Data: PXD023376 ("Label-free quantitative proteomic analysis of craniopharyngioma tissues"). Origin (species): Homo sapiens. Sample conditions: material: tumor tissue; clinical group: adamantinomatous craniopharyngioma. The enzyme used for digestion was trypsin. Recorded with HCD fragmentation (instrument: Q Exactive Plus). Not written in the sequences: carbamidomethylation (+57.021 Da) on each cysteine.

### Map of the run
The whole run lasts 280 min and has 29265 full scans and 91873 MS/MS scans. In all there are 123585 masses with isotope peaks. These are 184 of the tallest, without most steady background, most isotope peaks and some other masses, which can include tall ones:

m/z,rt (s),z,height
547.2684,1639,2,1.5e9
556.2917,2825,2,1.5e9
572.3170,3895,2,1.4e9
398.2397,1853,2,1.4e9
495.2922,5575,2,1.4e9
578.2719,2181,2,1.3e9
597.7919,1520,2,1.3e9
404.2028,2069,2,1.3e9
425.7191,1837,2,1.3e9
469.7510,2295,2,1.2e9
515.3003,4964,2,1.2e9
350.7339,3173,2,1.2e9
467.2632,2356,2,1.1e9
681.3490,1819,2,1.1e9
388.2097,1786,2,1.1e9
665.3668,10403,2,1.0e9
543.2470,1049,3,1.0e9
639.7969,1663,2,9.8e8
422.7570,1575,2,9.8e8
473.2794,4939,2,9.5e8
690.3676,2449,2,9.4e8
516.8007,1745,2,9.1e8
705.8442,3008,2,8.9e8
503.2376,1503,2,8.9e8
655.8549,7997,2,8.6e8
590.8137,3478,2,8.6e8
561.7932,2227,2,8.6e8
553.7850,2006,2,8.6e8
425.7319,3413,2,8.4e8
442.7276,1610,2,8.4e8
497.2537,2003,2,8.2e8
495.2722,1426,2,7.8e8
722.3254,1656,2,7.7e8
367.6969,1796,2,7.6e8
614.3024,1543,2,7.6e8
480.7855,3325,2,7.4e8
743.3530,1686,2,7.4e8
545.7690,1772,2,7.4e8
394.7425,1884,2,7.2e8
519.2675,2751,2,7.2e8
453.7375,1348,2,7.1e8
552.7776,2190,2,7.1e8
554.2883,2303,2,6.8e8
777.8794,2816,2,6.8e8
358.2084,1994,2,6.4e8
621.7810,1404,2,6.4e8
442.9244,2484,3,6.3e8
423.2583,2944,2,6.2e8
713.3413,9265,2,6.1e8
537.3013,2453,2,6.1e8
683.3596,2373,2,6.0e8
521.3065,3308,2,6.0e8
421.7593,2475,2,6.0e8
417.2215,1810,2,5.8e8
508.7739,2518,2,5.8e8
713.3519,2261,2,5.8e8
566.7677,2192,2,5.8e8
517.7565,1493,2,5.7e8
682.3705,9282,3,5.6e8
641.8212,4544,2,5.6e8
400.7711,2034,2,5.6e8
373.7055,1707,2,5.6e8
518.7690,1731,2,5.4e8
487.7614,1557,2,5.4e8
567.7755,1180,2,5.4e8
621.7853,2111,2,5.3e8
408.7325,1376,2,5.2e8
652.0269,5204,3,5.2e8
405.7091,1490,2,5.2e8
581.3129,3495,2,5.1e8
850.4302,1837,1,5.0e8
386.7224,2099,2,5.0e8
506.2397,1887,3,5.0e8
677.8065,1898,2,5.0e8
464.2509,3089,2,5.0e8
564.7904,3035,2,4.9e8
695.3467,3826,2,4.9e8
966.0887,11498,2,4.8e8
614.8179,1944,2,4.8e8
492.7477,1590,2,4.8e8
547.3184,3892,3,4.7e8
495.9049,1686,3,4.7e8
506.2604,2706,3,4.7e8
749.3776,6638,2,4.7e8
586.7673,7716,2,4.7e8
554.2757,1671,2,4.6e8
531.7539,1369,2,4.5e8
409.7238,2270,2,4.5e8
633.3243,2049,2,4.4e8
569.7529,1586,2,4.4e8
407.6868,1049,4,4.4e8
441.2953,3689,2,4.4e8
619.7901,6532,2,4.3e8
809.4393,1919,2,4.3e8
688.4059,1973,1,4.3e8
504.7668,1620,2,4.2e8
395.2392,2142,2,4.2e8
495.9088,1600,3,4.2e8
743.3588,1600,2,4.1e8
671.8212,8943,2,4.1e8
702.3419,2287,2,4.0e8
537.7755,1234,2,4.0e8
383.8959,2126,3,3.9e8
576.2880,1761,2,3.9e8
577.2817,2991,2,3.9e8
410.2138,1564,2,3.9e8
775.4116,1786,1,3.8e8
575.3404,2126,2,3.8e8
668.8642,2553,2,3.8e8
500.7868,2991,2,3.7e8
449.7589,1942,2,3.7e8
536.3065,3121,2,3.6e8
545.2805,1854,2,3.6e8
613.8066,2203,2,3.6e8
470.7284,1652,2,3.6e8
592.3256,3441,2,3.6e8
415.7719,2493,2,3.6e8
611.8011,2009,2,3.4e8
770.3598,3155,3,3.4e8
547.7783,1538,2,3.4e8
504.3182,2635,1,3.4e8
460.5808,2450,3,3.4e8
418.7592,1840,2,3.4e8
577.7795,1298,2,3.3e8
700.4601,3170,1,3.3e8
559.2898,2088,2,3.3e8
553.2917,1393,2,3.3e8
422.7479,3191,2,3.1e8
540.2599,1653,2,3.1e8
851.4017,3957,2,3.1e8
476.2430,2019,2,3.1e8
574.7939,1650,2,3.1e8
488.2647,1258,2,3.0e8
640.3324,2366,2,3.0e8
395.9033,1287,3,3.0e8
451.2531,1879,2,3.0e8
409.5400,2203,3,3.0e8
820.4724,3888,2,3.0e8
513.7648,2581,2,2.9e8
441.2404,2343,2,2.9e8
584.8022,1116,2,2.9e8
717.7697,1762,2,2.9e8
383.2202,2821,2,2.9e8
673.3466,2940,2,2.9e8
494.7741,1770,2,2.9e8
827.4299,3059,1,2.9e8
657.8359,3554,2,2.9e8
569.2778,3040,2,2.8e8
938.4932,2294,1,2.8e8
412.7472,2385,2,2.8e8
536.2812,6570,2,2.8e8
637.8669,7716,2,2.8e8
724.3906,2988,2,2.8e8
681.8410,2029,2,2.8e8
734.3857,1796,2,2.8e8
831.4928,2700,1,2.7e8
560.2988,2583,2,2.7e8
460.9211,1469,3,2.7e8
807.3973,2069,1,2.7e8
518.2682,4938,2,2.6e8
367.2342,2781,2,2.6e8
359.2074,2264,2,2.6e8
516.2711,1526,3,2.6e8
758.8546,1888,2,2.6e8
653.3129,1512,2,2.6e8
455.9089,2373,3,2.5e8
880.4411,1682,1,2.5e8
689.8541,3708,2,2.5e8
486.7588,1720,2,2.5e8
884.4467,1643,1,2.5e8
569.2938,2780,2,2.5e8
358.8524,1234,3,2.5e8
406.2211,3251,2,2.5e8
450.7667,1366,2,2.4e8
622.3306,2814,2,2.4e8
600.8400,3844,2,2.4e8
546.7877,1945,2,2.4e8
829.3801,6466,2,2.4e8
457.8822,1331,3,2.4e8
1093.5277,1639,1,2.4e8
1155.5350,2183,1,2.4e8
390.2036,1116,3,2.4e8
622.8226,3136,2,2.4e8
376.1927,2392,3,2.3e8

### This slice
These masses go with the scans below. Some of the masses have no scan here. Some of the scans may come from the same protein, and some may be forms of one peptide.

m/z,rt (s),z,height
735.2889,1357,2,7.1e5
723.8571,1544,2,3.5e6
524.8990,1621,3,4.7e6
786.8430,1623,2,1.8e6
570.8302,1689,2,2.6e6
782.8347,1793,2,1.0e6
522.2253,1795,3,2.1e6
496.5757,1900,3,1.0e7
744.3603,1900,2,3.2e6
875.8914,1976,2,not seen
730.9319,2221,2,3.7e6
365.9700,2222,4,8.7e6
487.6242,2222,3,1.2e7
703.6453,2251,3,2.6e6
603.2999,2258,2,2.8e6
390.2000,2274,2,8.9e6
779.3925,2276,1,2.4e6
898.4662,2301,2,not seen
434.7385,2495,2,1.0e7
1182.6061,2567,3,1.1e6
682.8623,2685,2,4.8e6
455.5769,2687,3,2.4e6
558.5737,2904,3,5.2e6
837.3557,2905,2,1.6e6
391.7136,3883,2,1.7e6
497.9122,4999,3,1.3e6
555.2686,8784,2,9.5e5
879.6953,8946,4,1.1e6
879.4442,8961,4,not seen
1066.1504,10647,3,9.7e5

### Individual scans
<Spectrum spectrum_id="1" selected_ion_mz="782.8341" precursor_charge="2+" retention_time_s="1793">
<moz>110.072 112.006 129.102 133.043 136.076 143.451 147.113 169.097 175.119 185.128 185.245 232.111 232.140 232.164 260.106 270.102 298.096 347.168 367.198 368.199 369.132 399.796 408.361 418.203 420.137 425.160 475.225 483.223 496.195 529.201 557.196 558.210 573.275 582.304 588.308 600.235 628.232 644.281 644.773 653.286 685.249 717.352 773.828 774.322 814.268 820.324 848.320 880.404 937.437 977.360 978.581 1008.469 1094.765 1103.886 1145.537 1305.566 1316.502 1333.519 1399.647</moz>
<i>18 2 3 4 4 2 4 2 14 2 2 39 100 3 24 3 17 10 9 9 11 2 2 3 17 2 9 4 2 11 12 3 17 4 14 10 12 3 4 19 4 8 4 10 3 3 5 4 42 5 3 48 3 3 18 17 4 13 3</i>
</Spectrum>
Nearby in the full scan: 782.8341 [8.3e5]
Matches: {"CVCHAGYELGADGR": 0.99}
Protein: Multiple epidermal growth factor-like domains protein 6 (MEGF6, O75095)
Assigned peaks:
175.119 → y1 +R
232.140 → y2 +G
347.168 → y3 +D
418.203 → y4 +A
475.225 → y5 +G
588.308 → y6 +L
717.352 → y7 +E
937.437 → y9 +GY
1008.469 → y10 +A
1145.537 → y11 +H
573.275 → y11^2
1305.566 → y12 +C
653.286 → y12^2
260.106 → b2 +CV
420.137 → b3 +C
557.196 → b4 +H
628.232 → b5 +A
685.249 → b6 +G
848.320 → b7 +Y
977.360 → b8 +E
1333.519 → b12
644.281 → y12-H2O^2
644.773 → y12-NH3^2
133.043 → a1
232.111 → a2
529.201 → a4
600.235 → a5
820.324 → a7
773.828 → prec-H2O^2
774.322 → prec-NH3^2
270.102 → internal-CH-CO
298.096 → internal-CH
369.132 → internal-CHA
110.072 → immonium H
136.076 → immonium Y

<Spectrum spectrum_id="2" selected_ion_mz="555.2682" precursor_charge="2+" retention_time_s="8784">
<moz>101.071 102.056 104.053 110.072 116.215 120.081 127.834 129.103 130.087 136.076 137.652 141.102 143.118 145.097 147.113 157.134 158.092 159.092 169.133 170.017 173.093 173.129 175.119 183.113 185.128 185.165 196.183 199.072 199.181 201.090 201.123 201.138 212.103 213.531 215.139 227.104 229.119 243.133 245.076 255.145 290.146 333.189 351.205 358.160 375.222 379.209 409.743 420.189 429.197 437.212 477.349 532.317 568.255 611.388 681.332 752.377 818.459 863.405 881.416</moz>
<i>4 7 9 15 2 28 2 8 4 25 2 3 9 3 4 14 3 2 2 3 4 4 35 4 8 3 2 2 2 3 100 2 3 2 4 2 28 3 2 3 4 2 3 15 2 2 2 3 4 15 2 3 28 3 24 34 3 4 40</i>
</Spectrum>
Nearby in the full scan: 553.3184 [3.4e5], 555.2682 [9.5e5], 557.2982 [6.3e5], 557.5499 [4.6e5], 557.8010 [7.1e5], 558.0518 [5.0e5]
Matches: {"DLEALMFDR": 0.99}
Protein: Phosphoglucomutase-1 (PGM1, P36871)
Assigned peaks:
175.119 → y1 +R
290.146 → y2 +D
437.212 → y3 +F
568.255 → y4 +M
681.332 → y5 +L
752.377 → y6 +A
881.416 → y7 +E
229.119 → b2 +DL
358.160 → b3 +E
429.197 → b4 +A
158.092 → y1-NH3
420.189 → y3-NH3
863.405 → y7-H2O
201.123 → a2
157.134 → internal-AL-CO
185.128 → internal-AL
215.139 → internal-LE-CO
243.133 → internal-LE
102.056 → immonium E
104.053 → immonium M
120.081 → immonium F

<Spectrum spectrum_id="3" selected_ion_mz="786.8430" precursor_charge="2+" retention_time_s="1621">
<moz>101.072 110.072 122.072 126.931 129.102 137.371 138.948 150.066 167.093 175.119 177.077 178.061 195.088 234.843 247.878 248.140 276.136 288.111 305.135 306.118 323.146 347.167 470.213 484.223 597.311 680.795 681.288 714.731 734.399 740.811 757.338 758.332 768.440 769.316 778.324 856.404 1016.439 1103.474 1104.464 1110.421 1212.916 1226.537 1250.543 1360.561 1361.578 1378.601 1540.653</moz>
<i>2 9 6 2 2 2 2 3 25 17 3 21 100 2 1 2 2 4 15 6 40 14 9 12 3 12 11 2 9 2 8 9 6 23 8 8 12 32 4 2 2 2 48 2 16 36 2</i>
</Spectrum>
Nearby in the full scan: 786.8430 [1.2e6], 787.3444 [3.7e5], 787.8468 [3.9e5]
Matches: {"GHQFSCVCLHGDR": 0.99}
Protein: ATP-dependent RNA helicase DDX1 (DDX1, Q92499)
Assigned peaks:
175.119 → y1 +R
347.167 → y3 +GD
484.223 → y4 +H
597.311 → y5 +L
757.338 → y6 +C
856.404 → y7 +V
1016.439 → y8 +C
1103.474 → y9 +S
1250.543 → y10 +F
1378.601 → y11 +Q
758.332 → y12^2 +H
195.088 → b2 +GH
323.146 → b3 +Q
470.213 → b4 +F
1361.578 → y11-NH3
680.795 → y11-H2O^2
681.288 → y11-NH3^2
177.077 → b2-H2O
305.135 → b3-H2O
306.118 → b3-NH3
167.093 → a2
778.324 → prec-NH3^2
248.140 → internal-QF-CO
276.136 → internal-QF
101.072 → immonium Q
110.072 → immonium H

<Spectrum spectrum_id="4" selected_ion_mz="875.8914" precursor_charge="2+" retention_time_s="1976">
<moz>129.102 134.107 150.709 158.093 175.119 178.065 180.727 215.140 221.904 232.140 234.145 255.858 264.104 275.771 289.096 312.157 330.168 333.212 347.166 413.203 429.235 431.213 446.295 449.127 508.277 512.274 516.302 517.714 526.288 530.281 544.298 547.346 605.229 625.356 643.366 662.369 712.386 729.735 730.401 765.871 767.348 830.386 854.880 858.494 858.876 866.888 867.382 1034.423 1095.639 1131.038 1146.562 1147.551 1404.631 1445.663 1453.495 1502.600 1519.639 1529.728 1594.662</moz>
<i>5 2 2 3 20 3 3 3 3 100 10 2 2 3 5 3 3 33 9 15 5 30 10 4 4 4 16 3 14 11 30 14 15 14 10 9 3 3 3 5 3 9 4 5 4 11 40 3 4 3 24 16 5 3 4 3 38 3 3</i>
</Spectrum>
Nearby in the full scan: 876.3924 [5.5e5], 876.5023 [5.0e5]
Matches: {"CQCRPGFQLQEDGR": 0.99}
Protein: Multiple epidermal growth factor-like domains protein 6 (MEGF6, O75095)
Assigned peaks:
175.119 → y1 +R
232.140 → y2 +G
347.166 → y3 +D
1146.562 → y10
289.096 → b2 +CQ
449.127 → b3 +C
605.229 → b4 +R
1034.423 → b8
517.714 → b8^2
1519.639 → b12
158.093 → y1-NH3
1445.663 → y12-NH3
1502.600 → b12-NH3
866.888 → prec-H2O^2
867.382 → prec-NH3^2

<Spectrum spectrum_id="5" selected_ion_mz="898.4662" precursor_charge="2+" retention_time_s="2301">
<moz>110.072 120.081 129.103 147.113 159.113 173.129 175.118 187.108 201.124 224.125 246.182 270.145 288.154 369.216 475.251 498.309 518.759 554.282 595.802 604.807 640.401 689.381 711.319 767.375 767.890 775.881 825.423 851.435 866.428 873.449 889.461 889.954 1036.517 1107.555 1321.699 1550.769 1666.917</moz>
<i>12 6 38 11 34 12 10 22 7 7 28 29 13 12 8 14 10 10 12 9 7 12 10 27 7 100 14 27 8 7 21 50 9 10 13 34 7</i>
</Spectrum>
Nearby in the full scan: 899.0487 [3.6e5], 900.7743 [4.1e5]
Matches: {"RDLLSHENAATLNDVK": 0.99}
Protein: Calcium uniporter protein, mitochondrial (MCU, Q8NE86)
Assigned peaks:
147.113 → y1 +K
246.182 → y2 +V
475.251 → y4 +ND
689.381 → y6 +TL
498.309 → b4
851.435 → b7 +SHE
1036.517 → b9 +NA
518.759 → b9^2
1107.555 → b10 +A
554.282 → b10^2
604.807 → b11^2 +T
1321.699 → b12 +L
1550.769 → b14 +ND
775.881 → b14^2
825.423 → b15^2 +V
129.103 → y1-H2O
595.802 → b11-H2O^2
767.375 → b14-NH3^2
889.461 → prec-H2O^2
889.954 → prec-NH3^2
173.129 → internal-LS-CO
201.124 → internal-LS
110.072 → immonium H

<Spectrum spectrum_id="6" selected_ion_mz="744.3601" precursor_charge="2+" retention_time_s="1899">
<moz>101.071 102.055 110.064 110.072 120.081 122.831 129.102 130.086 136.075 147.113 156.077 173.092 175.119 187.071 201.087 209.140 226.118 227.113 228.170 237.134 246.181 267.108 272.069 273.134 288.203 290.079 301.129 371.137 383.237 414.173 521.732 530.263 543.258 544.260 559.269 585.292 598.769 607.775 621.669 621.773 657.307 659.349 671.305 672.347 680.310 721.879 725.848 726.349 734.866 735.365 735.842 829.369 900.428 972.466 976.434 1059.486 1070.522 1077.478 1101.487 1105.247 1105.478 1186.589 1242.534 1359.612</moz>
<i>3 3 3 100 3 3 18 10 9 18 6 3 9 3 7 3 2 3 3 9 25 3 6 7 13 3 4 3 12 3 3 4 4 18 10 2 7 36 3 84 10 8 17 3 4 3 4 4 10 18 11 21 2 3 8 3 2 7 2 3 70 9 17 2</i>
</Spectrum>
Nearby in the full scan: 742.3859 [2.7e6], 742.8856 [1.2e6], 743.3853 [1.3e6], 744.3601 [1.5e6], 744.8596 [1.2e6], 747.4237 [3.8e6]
Matches: {"AELDREDFEHVK": 0.99}
Protein: Cadherin-1 (CDH1, P12830)
Assigned peaks:
147.113 → y1 +K
246.181 → y2 +V
383.237 → y3 +H
659.349 → y5 +FE
530.263 → y8^2 +RED
201.087 → b2 +AE
585.292 → b5 +LDR
829.369 → b7 +ED
976.434 → b8 +F
1105.478 → b9 +E
1242.534 → b10 +H
621.773 → b10^2
671.305 → b11^2 +V
129.102 → y1-H2O
130.086 → y1-NH3
228.170 → y2-H2O
173.092 → a2
1077.478 → a9
735.842 → prec-NH3^2
209.140 → internal-HV-CO
237.134 → internal-HV
267.108 → internal-EH
414.173 → internal-FEH
102.055 → immonium E
110.072 → immonium H
120.081 → immonium F

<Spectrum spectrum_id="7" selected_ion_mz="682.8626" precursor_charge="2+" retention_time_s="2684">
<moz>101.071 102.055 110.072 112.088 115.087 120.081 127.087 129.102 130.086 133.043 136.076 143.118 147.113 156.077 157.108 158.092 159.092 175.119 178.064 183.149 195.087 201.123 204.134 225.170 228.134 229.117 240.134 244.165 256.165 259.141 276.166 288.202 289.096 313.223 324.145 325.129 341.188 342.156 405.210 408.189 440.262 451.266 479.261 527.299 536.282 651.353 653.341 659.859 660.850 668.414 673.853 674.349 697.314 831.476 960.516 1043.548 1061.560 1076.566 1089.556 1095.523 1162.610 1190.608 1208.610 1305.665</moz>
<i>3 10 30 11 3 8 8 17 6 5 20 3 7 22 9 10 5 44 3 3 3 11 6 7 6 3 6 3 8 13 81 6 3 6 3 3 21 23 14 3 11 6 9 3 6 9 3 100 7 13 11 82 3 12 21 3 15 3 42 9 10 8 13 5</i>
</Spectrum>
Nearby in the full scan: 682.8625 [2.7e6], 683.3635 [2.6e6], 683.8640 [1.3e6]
Matches: {"RIS[Formyl]GLIYEETR": 0.85, "other": 0.15}
Protein: Histone H4 (H4C1, P62805)
Assigned peaks:
175.119 → y1 +R
276.166 → y2 +T
405.210 → y3 +E
697.314 → y5 +YE
1095.523 → y9
1208.610 → y10 +I
668.414 → b6
831.476 → b7 +Y
960.516 → b8 +E
1089.556 → b9 +E
1190.608 → b10 +T
157.108 → y1-H2O
158.092 → y1-NH3
259.141 → y2-NH3
536.282 → b9-H2O^2
1061.560 → a9
1162.610 → a10
673.853 → prec-H2O^2
674.349 → prec-NH3^2
201.123 → internal-IS[Formyl]-CO
229.117 → internal-IS[Formyl]
102.055 → immonium E
112.088 → immonium R-NH3
136.076 → immonium Y

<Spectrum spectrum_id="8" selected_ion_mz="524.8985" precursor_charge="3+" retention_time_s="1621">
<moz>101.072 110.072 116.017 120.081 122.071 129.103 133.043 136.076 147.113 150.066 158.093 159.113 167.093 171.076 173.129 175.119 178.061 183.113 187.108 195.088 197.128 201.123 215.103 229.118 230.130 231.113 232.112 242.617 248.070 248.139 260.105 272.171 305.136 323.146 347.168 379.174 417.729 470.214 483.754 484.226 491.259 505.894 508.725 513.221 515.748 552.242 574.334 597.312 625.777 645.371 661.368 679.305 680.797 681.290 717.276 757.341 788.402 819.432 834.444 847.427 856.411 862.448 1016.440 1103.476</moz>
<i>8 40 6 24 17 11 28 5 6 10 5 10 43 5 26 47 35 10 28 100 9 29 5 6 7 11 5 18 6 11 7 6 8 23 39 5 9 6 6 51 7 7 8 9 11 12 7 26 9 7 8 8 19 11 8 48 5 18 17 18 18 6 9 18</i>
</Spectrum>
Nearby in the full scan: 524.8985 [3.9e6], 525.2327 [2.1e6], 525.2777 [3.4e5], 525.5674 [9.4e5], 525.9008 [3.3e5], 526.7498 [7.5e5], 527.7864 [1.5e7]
The same neutral mass as scan 3, in a different charge state and at about the same time. Recurring here: that scan's y1, y3, y4, y5, y6, y7, y8 and y9.
Matches: {"GHQFSCVCLHGDR": 0.99}
Protein: ATP-dependent RNA helicase DDX1 (DDX1, Q92499)
Assigned peaks:
175.119 → y1 +R
347.168 → y3 +GD
484.226 → y4 +H
242.617 → y4^2
597.312 → y5 +L
757.341 → y6 +C
379.174 → y6^2
856.411 → y7 +V
1016.440 → y8 +C
508.725 → y8^2
1103.476 → y9 +S
552.242 → y9^2
625.777 → y10^2 +F
505.894 → y12^3 +HQ
195.088 → b2 +GH
323.146 → b3 +Q
470.214 → b4 +F
717.276 → b6 +SC
158.093 → y1-NH3
680.797 → y11-H2O^2
681.290 → y11-NH3^2
305.136 → b3-H2O
167.093 → a2
232.112 → internal-CV-CO
248.070 → internal-SC
260.105 → internal-CV
101.072 → immonium Q
110.072 → immonium H
120.081 → immonium F
133.043 → immonium C(cam)

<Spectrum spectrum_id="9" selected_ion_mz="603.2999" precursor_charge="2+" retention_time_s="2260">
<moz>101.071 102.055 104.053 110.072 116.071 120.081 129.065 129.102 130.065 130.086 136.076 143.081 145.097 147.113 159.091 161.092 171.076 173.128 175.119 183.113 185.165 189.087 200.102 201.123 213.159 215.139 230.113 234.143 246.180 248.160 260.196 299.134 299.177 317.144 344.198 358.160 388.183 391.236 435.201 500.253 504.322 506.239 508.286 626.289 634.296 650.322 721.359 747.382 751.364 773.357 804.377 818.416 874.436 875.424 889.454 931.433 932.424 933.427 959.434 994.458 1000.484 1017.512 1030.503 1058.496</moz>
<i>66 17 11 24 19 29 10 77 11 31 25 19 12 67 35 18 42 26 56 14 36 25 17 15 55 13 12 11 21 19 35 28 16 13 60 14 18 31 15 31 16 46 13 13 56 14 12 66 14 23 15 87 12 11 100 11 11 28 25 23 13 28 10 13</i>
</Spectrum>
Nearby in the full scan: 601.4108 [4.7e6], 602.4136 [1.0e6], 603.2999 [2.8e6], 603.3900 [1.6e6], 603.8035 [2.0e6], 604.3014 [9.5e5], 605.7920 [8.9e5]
Matches: {"STQAALQAMER": 0.99}
Protein: Nuclear mitotic apparatus protein 1 (NUMA1, Q14980)
Assigned peaks:
175.119 → y1 +R
435.201 → y3 +ME
506.239 → y4 +A
634.296 → y5 +Q
747.382 → y6 +L
818.416 → y7 +A
889.454 → y8 +A
1017.512 → y9 +Q
189.087 → b2 +ST
317.144 → b3 +Q
388.183 → b4 +A
1000.484 → y9-NH3
500.253 → y9-H2O^2
171.076 → b2-H2O
299.134 → b3-H2O
161.092 → a2
101.071 → immonium Q
102.055 → immonium E
104.053 → immonium M

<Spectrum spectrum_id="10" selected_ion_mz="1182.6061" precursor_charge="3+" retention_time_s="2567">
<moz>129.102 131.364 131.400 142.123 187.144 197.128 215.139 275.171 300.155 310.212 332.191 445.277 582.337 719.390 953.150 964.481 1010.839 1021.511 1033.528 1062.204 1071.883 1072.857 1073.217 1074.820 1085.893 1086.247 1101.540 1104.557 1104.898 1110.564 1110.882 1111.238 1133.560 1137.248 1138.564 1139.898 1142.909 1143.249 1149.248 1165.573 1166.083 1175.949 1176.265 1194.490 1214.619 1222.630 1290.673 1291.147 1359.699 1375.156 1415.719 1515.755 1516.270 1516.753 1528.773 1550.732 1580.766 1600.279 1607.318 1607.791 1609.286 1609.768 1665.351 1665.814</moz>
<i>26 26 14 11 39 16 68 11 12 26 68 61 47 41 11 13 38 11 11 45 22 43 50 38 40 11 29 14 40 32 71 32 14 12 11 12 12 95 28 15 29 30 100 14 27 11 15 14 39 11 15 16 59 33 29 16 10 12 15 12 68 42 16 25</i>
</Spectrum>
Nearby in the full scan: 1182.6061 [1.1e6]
Matches: not identified

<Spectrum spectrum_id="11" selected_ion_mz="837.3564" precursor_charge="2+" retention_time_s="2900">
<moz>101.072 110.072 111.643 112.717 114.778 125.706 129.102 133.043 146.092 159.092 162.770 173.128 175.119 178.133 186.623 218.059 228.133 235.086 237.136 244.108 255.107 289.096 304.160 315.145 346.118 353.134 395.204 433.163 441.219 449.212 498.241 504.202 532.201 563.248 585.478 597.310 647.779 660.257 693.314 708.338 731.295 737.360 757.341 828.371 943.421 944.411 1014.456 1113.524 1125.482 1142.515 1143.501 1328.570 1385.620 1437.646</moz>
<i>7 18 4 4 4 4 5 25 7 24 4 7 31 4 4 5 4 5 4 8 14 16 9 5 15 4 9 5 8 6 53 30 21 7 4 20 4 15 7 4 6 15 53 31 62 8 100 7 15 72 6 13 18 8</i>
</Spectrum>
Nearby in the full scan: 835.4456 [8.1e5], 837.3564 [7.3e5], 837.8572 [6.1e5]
Matches: {"AGCGWQAWCVGHER": 0.99}
Protein: Multiple epidermal growth factor-like domains protein 6 (MEGF6, O75095)
Assigned peaks:
175.119 → y1 +R
304.160 → y2 +E
441.219 → y3 +H
498.241 → y4 +G
597.310 → y5 +V
757.341 → y6 +C
943.421 → y7 +W
1014.456 → y8 +A
1142.515 → y9 +Q
1385.620 → y11 +GW
693.314 → y11^2
289.096 → b3 +AGC
346.118 → b4 +G
532.201 → b5 +W
660.257 → b6 +Q
731.295 → b7 +A
1125.482 → y9-NH3
563.248 → y9-NH3^2
101.072 → a2
504.202 → a5
218.059 → internal-GC
244.108 → internal-GW
315.145 → internal-WQ
110.072 → immonium H
133.043 → immonium C(cam)
159.092 → immonium W

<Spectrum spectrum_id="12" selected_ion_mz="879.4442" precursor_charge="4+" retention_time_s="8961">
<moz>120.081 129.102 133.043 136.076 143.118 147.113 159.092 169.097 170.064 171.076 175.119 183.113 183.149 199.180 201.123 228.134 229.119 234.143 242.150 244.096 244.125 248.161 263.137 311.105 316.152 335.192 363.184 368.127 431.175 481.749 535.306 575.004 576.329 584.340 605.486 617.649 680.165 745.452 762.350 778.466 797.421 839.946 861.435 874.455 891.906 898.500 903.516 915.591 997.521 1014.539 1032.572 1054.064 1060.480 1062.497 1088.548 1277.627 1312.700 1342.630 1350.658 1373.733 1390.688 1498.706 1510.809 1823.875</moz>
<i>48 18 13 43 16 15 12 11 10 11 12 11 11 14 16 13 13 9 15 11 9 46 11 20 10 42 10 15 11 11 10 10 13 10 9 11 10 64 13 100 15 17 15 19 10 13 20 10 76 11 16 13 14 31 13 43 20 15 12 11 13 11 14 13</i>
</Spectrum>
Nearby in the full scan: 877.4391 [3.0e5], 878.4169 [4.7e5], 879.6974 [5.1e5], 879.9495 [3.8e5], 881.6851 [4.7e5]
Matches: {"SREPQAKPQLDLSIDSLDLSCEEGTPLSITSK": 0.90}
Protein: Nuclear mitotic apparatus protein 1 (NUMA1, Q14980)
Assigned peaks:
147.113 → y1 +K
234.143 → y2 +S
335.192 → y3 +T
535.306 → y5 +SI
745.452 → y7 +PL
903.516 → y9 +GT
1032.572 → y10 +E
797.421 → b7
839.946 → b15^2
997.521 → b18^2 +SLD
1054.064 → b19^2 +L
129.102 → y1-H2O
159.092 → y3-H2O^2
1014.539 → y10-H2O
1350.658 → y25-H2O^2
874.455 → b16-H2O^2
1088.548 → b20-H2O^2
316.152 → internal-DLS
431.175 → internal-DSLD
133.043 → immonium C(cam)

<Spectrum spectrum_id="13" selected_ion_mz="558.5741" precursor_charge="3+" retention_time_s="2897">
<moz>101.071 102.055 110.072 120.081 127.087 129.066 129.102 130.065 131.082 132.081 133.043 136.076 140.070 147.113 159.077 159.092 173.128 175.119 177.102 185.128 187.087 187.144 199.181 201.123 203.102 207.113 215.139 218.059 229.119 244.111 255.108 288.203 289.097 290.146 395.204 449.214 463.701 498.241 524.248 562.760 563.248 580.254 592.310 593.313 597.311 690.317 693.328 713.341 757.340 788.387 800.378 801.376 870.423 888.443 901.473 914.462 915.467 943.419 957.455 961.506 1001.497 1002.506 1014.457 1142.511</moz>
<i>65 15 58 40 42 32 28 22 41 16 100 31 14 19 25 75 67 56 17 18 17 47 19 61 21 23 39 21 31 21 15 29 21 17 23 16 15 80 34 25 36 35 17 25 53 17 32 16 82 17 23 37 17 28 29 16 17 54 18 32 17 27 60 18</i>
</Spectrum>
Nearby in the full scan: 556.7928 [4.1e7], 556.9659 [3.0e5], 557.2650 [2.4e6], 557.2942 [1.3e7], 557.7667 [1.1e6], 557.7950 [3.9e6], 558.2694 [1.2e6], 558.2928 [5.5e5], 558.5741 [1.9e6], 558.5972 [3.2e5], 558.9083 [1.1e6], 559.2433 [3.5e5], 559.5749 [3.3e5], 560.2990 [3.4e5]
The same neutral mass as scan 11, at another charge and at about the same time. The peaks in common include scan 11's b3, y1, y4, y5, y6, y7, y8 and y9.
Matches: {"AGCGWQAWCVGHER": 0.99}
Protein: Multiple epidermal growth factor-like domains protein 6 (MEGF6, O75095)
Assigned peaks:
175.119 → y1 +R
498.241 → y4 +GHE
597.311 → y5 +V
757.340 → y6 +C
943.419 → y7 +W
1014.457 → y8 +A
1142.511 → y9 +Q
129.066 → b2 +AG
289.097 → b3 +C
463.701 → y7-NH3^2
562.760 → y9-H2O^2
563.248 → y9-NH3^2
101.071 → a2
102.055 → immonium E
110.072 → immonium H
133.043 → immonium C(cam)
159.092 → immonium W

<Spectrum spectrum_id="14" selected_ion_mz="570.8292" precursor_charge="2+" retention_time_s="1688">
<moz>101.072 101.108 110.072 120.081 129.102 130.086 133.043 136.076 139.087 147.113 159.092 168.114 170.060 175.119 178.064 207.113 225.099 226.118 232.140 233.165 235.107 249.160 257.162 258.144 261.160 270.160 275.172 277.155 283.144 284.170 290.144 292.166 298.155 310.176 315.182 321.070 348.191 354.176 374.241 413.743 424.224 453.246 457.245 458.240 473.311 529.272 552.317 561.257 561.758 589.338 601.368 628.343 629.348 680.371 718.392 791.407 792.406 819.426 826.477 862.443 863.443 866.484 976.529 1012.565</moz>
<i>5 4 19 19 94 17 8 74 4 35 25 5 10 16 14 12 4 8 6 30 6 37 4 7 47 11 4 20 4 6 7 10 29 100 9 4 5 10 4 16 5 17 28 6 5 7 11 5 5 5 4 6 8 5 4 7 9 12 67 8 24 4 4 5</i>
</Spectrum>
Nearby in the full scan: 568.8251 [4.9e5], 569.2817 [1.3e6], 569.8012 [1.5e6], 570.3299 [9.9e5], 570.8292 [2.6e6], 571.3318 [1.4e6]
Matches: {"KWPQQVVQK": 0.99}
Protein: High mobility group protein HMGI-C (HMGA2, P52926)
Assigned peaks:
147.113 → y1 +K
275.172 → y2 +Q
374.241 → y3 +V
473.311 → y4 +V
601.368 → y5 +Q
826.477 → y7 +PQ
413.743 → y7^2
1012.565 → y8 +W
315.182 → b2 +KW
866.484 → b7
129.102 → y1-H2O
130.086 → y1-NH3
257.162 → y2-H2O
258.144 → y2-NH3
298.155 → b2-NH3
976.529 → b8-H2O
101.108 → a1
354.176 → internal-PQQ
453.246 → internal-PQQV
552.317 → internal-PQQVV
680.371 → internal-PQQVVQ
101.072 → immonium Q
159.092 → immonium W

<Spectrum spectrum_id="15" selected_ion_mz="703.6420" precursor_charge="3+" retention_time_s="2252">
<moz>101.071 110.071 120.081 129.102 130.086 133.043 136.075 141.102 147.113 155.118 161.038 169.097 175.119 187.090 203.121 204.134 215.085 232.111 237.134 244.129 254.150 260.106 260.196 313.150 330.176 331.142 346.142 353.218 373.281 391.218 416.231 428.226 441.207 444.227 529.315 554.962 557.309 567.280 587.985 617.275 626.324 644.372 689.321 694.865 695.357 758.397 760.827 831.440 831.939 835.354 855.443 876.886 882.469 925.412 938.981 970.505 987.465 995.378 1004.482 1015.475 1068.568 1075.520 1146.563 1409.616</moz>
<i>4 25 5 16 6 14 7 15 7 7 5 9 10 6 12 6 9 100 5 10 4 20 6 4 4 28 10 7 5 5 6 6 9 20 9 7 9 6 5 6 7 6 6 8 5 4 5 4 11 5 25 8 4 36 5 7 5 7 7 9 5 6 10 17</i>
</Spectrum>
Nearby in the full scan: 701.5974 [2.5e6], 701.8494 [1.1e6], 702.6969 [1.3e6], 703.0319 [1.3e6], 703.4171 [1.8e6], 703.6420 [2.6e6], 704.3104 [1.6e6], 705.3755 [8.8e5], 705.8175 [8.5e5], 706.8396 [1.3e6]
Matches: {"CVPGSAQPCHCPPGFQGPR": 0.90}
Protein: Multiple epidermal growth factor-like domains protein 6 (MEGF6, O75095)
Assigned peaks:
175.119 → y1 +R
758.397 → y7
855.443 → y8 +P
428.226 → y8^2
1015.475 → y9 +C
1409.616 → y12 +PCH
876.886 → y16^2
925.412 → y17^2 +P
617.275 → y17^3
260.106 → b2 +CV
760.827 → y13-NH3^2
133.043 → a1
232.111 → a2
254.150 → internal-VPG
313.150 → internal-PGSA
441.207 → internal-PGSAQ
101.071 → immonium Q
110.071 → immonium H
120.081 → immonium F

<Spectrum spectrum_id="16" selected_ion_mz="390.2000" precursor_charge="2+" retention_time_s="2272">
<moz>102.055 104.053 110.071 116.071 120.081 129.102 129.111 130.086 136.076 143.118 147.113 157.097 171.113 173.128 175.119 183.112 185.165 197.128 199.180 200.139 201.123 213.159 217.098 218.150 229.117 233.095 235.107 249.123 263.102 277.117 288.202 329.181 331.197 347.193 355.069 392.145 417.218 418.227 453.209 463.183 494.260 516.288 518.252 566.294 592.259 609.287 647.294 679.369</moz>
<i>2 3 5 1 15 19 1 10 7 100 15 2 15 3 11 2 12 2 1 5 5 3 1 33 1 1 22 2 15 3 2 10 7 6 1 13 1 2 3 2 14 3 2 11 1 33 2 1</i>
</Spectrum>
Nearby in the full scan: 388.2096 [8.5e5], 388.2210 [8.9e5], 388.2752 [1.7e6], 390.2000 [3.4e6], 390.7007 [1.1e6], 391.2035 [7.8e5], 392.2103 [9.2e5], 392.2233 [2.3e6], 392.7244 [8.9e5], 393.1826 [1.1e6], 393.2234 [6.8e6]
Matches: {"GLDFEAK": 0.99}
Protein: Cadherin-1 (CDH1, P12830) (or a close relative)
Assigned peaks:
147.113 → y1 +K
218.150 → y2 +A
347.193 → y3 +E
494.260 → y4 +F
609.287 → y5 +D
171.113 → b2 +GL
129.102 → y1-H2O
130.086 → y1-NH3
200.139 → y2-H2O
201.123 → y2-NH3
329.181 → y3-H2O
592.259 → y5-NH3
143.118 → a2
229.117 → internal-LD
235.107 → internal-DF-CO
249.123 → internal-FE-CO
263.102 → internal-DF
277.117 → internal-FE
392.145 → internal-DFE
463.183 → internal-DFEA
102.055 → immonium E
120.081 → immonium F

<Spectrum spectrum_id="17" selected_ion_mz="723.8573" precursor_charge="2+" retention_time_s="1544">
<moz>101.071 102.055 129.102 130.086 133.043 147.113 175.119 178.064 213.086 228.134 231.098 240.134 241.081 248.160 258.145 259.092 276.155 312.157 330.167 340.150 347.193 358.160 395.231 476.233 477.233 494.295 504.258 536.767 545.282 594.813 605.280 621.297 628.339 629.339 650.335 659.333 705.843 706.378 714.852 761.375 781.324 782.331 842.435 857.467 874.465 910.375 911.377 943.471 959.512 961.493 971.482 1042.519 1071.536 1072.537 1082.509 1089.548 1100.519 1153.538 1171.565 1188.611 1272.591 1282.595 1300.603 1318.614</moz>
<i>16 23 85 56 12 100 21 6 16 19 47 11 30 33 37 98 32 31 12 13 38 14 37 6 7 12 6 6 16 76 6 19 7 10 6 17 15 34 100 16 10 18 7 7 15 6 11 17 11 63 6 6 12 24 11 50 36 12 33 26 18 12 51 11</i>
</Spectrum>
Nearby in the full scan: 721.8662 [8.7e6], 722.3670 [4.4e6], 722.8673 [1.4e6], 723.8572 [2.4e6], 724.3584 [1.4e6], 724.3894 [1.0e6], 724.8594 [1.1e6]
Matches: {"EEVQSLREEAEK": 0.99}
Protein: Nuclear mitotic apparatus protein 1 (NUMA1, Q14980)
Assigned peaks:
147.113 → y1 +K
276.155 → y2 +E
347.193 → y3 +A
476.233 → y4 +E
605.280 → y5 +E
761.375 → y6 +R
874.465 → y7 +L
961.493 → y8 +S
1089.548 → y9 +Q
545.282 → y9^2
1188.611 → y10 +V
594.813 → y10^2
659.333 → y11^2 +E
259.092 → b2 +EE
358.160 → b3 +V
842.435 → b7
971.482 → b8 +E
1100.519 → b9 +E
1171.565 → b10 +A
1300.603 → b11 +E
129.102 → y1-H2O
130.086 → y1-NH3
258.145 → y2-H2O
943.471 → y8-H2O
1071.536 → y9-H2O
1072.537 → y9-NH3
536.767 → y9-NH3^2
650.335 → y11-H2O^2
241.081 → b2-H2O
340.150 → b3-H2O
477.233 → b8-H2O^2
1082.509 → b9-H2O
1153.538 → b10-H2O
1282.595 → b11-H2O
102.055 → a1
231.098 → a2
330.167 → a3
714.852 → prec-H2O^2
228.134 → internal-VQ
101.071 → immonium Q

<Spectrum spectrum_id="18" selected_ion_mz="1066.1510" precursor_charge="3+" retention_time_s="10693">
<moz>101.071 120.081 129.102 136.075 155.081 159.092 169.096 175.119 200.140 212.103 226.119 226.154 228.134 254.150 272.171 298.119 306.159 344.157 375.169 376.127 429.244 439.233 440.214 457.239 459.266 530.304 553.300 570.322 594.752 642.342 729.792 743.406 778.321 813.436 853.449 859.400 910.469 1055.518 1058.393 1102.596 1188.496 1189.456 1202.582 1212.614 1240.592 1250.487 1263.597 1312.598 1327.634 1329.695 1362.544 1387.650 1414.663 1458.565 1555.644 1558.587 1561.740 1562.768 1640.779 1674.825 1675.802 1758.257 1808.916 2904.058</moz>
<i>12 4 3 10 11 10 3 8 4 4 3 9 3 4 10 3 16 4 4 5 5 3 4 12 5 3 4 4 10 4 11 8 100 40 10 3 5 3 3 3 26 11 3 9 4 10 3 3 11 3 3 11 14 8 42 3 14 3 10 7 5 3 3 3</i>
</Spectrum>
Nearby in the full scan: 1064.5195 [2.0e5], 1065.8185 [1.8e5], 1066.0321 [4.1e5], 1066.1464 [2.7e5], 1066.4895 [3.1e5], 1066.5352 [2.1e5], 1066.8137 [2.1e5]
Matches: no confident match

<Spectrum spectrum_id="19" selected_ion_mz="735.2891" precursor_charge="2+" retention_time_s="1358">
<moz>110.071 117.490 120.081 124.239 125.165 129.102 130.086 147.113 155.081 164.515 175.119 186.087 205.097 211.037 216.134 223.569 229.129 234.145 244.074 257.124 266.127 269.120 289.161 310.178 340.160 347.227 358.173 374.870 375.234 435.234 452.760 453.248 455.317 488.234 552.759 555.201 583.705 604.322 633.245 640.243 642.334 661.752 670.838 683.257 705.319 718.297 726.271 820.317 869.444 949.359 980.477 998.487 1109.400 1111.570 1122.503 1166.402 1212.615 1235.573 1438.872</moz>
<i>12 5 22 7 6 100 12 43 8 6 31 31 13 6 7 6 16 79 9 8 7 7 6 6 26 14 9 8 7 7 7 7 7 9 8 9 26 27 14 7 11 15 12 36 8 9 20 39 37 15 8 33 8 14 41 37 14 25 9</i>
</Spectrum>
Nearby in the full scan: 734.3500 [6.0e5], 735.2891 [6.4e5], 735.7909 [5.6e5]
Matches: {"FGVGCEHTCSCR": 0.99}
Protein: Multiple epidermal growth factor-like domains protein 6 (MEGF6, O75095)
Assigned peaks:
175.119 → y1 +R
683.257 → y5
820.317 → y6 +H
949.359 → y7 +E
1109.400 → y8 +C
555.201 → y8^2
1166.402 → y9 +G
583.705 → y9^2
633.245 → y10^2 +V
661.752 → y11^2 +G
205.097 → b2 +FG
726.271 → prec-H2O^2
110.071 → immonium H
120.081 → immonium F

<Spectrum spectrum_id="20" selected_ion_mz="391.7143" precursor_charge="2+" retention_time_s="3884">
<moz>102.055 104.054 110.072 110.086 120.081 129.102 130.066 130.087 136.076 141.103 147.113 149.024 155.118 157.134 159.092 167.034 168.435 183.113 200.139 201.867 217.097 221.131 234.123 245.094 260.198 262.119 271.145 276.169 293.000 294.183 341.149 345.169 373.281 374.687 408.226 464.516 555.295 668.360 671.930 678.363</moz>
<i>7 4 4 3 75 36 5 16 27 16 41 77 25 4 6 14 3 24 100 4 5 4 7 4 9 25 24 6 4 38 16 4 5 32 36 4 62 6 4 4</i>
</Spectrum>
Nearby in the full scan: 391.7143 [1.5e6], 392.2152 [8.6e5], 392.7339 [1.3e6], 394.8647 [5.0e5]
Matches: {"KAAAYMK": 0.75, "other": 0.25}
Protein: Protein phosphatase 1 regulatory subunit 21 (PPP1R21, Q6ZMI0), if the peptide is right
Assigned peaks:
147.113 → y1 +K
200.139 → b2 +KA
129.102 → y1-H2O
130.087 → y1-NH3
183.113 → b2-NH3
104.054 → immonium M
136.076 → immonium Y

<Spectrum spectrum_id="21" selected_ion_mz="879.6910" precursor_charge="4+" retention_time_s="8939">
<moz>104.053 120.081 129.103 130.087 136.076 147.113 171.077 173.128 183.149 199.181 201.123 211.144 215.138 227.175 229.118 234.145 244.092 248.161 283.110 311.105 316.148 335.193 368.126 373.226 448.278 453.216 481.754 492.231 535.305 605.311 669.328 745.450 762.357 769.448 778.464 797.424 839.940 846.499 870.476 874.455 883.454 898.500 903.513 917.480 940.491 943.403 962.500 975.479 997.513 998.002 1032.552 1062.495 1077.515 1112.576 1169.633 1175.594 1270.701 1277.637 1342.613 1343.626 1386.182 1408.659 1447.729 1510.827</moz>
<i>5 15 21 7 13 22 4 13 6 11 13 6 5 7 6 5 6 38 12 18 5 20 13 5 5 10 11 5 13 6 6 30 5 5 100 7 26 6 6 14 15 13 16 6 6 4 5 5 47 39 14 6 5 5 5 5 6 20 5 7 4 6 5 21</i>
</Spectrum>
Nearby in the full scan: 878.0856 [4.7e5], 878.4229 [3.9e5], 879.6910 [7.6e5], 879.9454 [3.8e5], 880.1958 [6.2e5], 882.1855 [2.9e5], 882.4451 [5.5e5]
Matches: {"SREPQAKPQLDLSIDSLDLSCEEGTPLSITSK selected as M+1": 0.75, "other": 0.25}
Protein: Nuclear mitotic apparatus protein 1 (NUMA1, Q14980), if the peptide is right
Assigned peaks:
147.113 → y1 +K
234.145 → y2 +S
335.193 → y3 +T
448.278 → y4 +I
535.305 → y5 +S
745.450 → y7 +PL
373.226 → y7^2
846.499 → y8 +T
903.513 → y9 +G
1032.552 → y10 +E
1408.659 → y13 +SCE
669.328 → b6
797.424 → b7 +K
839.940 → b15^2
883.454 → b16^2 +S
997.513 → b18^2 +LD
129.103 → y1-H2O
130.087 → y1-NH3
453.216 → b4-NH3
874.455 → b16-H2O^2
316.148 → internal-DLS

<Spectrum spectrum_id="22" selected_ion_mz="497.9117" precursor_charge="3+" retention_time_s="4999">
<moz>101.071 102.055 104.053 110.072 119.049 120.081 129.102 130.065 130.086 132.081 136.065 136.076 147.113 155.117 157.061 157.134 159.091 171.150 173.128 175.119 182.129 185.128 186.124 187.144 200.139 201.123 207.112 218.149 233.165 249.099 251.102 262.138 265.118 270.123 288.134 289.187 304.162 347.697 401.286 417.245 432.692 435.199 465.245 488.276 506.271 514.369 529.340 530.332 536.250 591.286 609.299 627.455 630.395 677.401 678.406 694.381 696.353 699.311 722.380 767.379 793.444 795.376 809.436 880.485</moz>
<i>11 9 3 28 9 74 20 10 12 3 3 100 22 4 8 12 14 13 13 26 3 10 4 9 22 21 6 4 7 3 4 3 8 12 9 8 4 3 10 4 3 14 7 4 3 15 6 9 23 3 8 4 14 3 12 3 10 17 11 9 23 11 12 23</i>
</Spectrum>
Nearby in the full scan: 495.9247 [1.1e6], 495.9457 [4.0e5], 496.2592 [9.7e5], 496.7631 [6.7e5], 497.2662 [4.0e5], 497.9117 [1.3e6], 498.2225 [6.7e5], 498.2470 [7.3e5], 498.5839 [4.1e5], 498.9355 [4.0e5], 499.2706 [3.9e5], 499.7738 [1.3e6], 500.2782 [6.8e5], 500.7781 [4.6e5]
Matches: {"DIVHSGLAYTMER": 0.99}
Protein: Glutamate dehydrogenase 1, mitochondrial (GLUD1, P00367)
Assigned peaks:
175.119 → y1 +R
304.162 → y2 +E
435.199 → y3 +M
536.250 → y4 +T
699.311 → y5 +Y
465.245 → b4
609.299 → b6 +SG
722.380 → b7 +L
591.286 → b6-H2O
201.123 → a2
102.055 → immonium E
104.053 → immonium M
110.072 → immonium H
136.076 → immonium Y

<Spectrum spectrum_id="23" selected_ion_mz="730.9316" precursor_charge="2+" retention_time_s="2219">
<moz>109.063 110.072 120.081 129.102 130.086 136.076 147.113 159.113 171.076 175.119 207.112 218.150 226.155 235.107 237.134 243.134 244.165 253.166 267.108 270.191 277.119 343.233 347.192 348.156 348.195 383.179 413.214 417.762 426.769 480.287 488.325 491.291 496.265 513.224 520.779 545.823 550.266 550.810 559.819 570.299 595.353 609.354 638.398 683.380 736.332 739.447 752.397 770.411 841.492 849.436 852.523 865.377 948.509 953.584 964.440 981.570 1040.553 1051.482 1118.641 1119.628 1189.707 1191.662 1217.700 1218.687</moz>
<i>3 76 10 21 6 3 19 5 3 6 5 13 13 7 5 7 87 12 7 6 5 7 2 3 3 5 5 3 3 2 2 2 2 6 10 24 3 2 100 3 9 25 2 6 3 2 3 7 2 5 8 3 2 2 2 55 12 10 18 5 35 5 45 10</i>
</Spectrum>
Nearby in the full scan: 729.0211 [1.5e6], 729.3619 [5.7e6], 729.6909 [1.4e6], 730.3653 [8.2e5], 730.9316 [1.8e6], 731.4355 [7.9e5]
Matches: {"IRPTAVTLEHVPK": 0.99}
Protein: SUN domain-containing protein 2 (SUN2, Q9UH99)
Assigned peaks:
147.113 → y1 +K
244.165 → y2 +P
343.233 → y3 +V
480.287 → y4 +H
1191.662 → y11
270.191 → b2 +IR
638.398 → b6
739.447 → b7 +T
852.523 → b8 +L
426.769 → b8^2
981.570 → b9 +E
491.291 → b9^2
1118.641 → b10 +H
559.819 → b10^2
1217.700 → b11 +V
609.354 → b11^2
129.102 → y1-H2O
130.086 → y1-NH3
226.155 → y2-H2O
253.166 → b2-NH3
417.762 → b8-H2O^2
550.810 → b10-H2O^2
1189.707 → a11
237.134 → internal-HV
243.134 → internal-LE
267.108 → internal-EH
110.072 → immonium H

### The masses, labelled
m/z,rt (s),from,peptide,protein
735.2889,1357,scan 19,FGVGCEHTCSCR,MEGF6
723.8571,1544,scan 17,EEVQSLREEAEK,NUMA1
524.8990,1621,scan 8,GHQFSCVCLHGDR,DDX1
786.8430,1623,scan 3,GHQFSCVCLHGDR,DDX1
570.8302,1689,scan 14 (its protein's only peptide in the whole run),KWPQQVVQK,HMGA2 (rests on one peptide)
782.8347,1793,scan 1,CVCHAGYELGADGR,MEGF6
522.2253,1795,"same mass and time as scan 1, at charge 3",CVCHAGYELGADGR,MEGF6
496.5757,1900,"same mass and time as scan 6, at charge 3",AELDREDFEHVK,CDH1
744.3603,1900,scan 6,AELDREDFEHVK,CDH1
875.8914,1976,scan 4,CQCRPGFQLQEDGR,MEGF6
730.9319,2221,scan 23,IRPTAVTLEHVPK,SUN2
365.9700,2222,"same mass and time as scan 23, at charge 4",IRPTAVTLEHVPK,SUN2
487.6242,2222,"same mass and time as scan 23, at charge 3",IRPTAVTLEHVPK,SUN2
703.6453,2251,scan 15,CVPGSAQPCHCPPGFQGPR,MEGF6
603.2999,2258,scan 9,STQAALQAMER,NUMA1
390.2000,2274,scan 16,GLDFEAK,CDH1 (or a close relative)
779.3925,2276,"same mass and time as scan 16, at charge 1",GLDFEAK,CDH1 (or a close relative)
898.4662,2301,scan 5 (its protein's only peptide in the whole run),RDLLSHENAATLNDVK,MCU (rests on one peptide)
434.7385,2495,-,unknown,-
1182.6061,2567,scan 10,unknown,-
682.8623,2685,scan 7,RIS[Formyl]GLIYEETR,H4C1
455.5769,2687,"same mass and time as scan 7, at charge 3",RIS[Formyl]GLIYEETR,H4C1
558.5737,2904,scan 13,AGCGWQAWCVGHER,MEGF6
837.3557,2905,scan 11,AGCGWQAWCVGHER,MEGF6
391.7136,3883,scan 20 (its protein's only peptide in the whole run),KAAAYMK (uncertain),"PPP1R21, if the peptide is right (rests on one peptide)"
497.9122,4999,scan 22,DIVHSGLAYTMER,GLUD1
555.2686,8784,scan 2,DLEALMFDR,PGM1
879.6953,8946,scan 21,SREPQAKPQLDLSIDSLDLSCEEGTPLSITSK selected as M+1 (uncertain),"NUMA1, if the peptide is right"
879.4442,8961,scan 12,SREPQAKPQLDLSIDSLDLSCEEGTPLSITSK,NUMA1
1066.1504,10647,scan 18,unknown,-

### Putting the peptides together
- Scans 1, 4, 11, 13, 15 and 19: 5 peptides of Multiple epidermal growth factor-like domains protein 6 (MEGF6, O75095). These scans cover residues 75-88, 139-157, 227-240, 309-322 and 1297-1308 of its 1541 residues.
- Scans 6 and 16: 2 peptides of Cadherin-1 (CDH1, P12830). These scans cover residues 441-447 and 546-557 of its 882 residues. 1 of the peptides could also come from a close relative.
- Scans 9, 12 and 17: 3 peptides of Nuclear mitotic apparatus protein 1 (NUMA1, Q14980). These scans cover residues 962-972, 1292-1303 and 1709-1740 of its 2115 residues. Scan 21 may belong here too.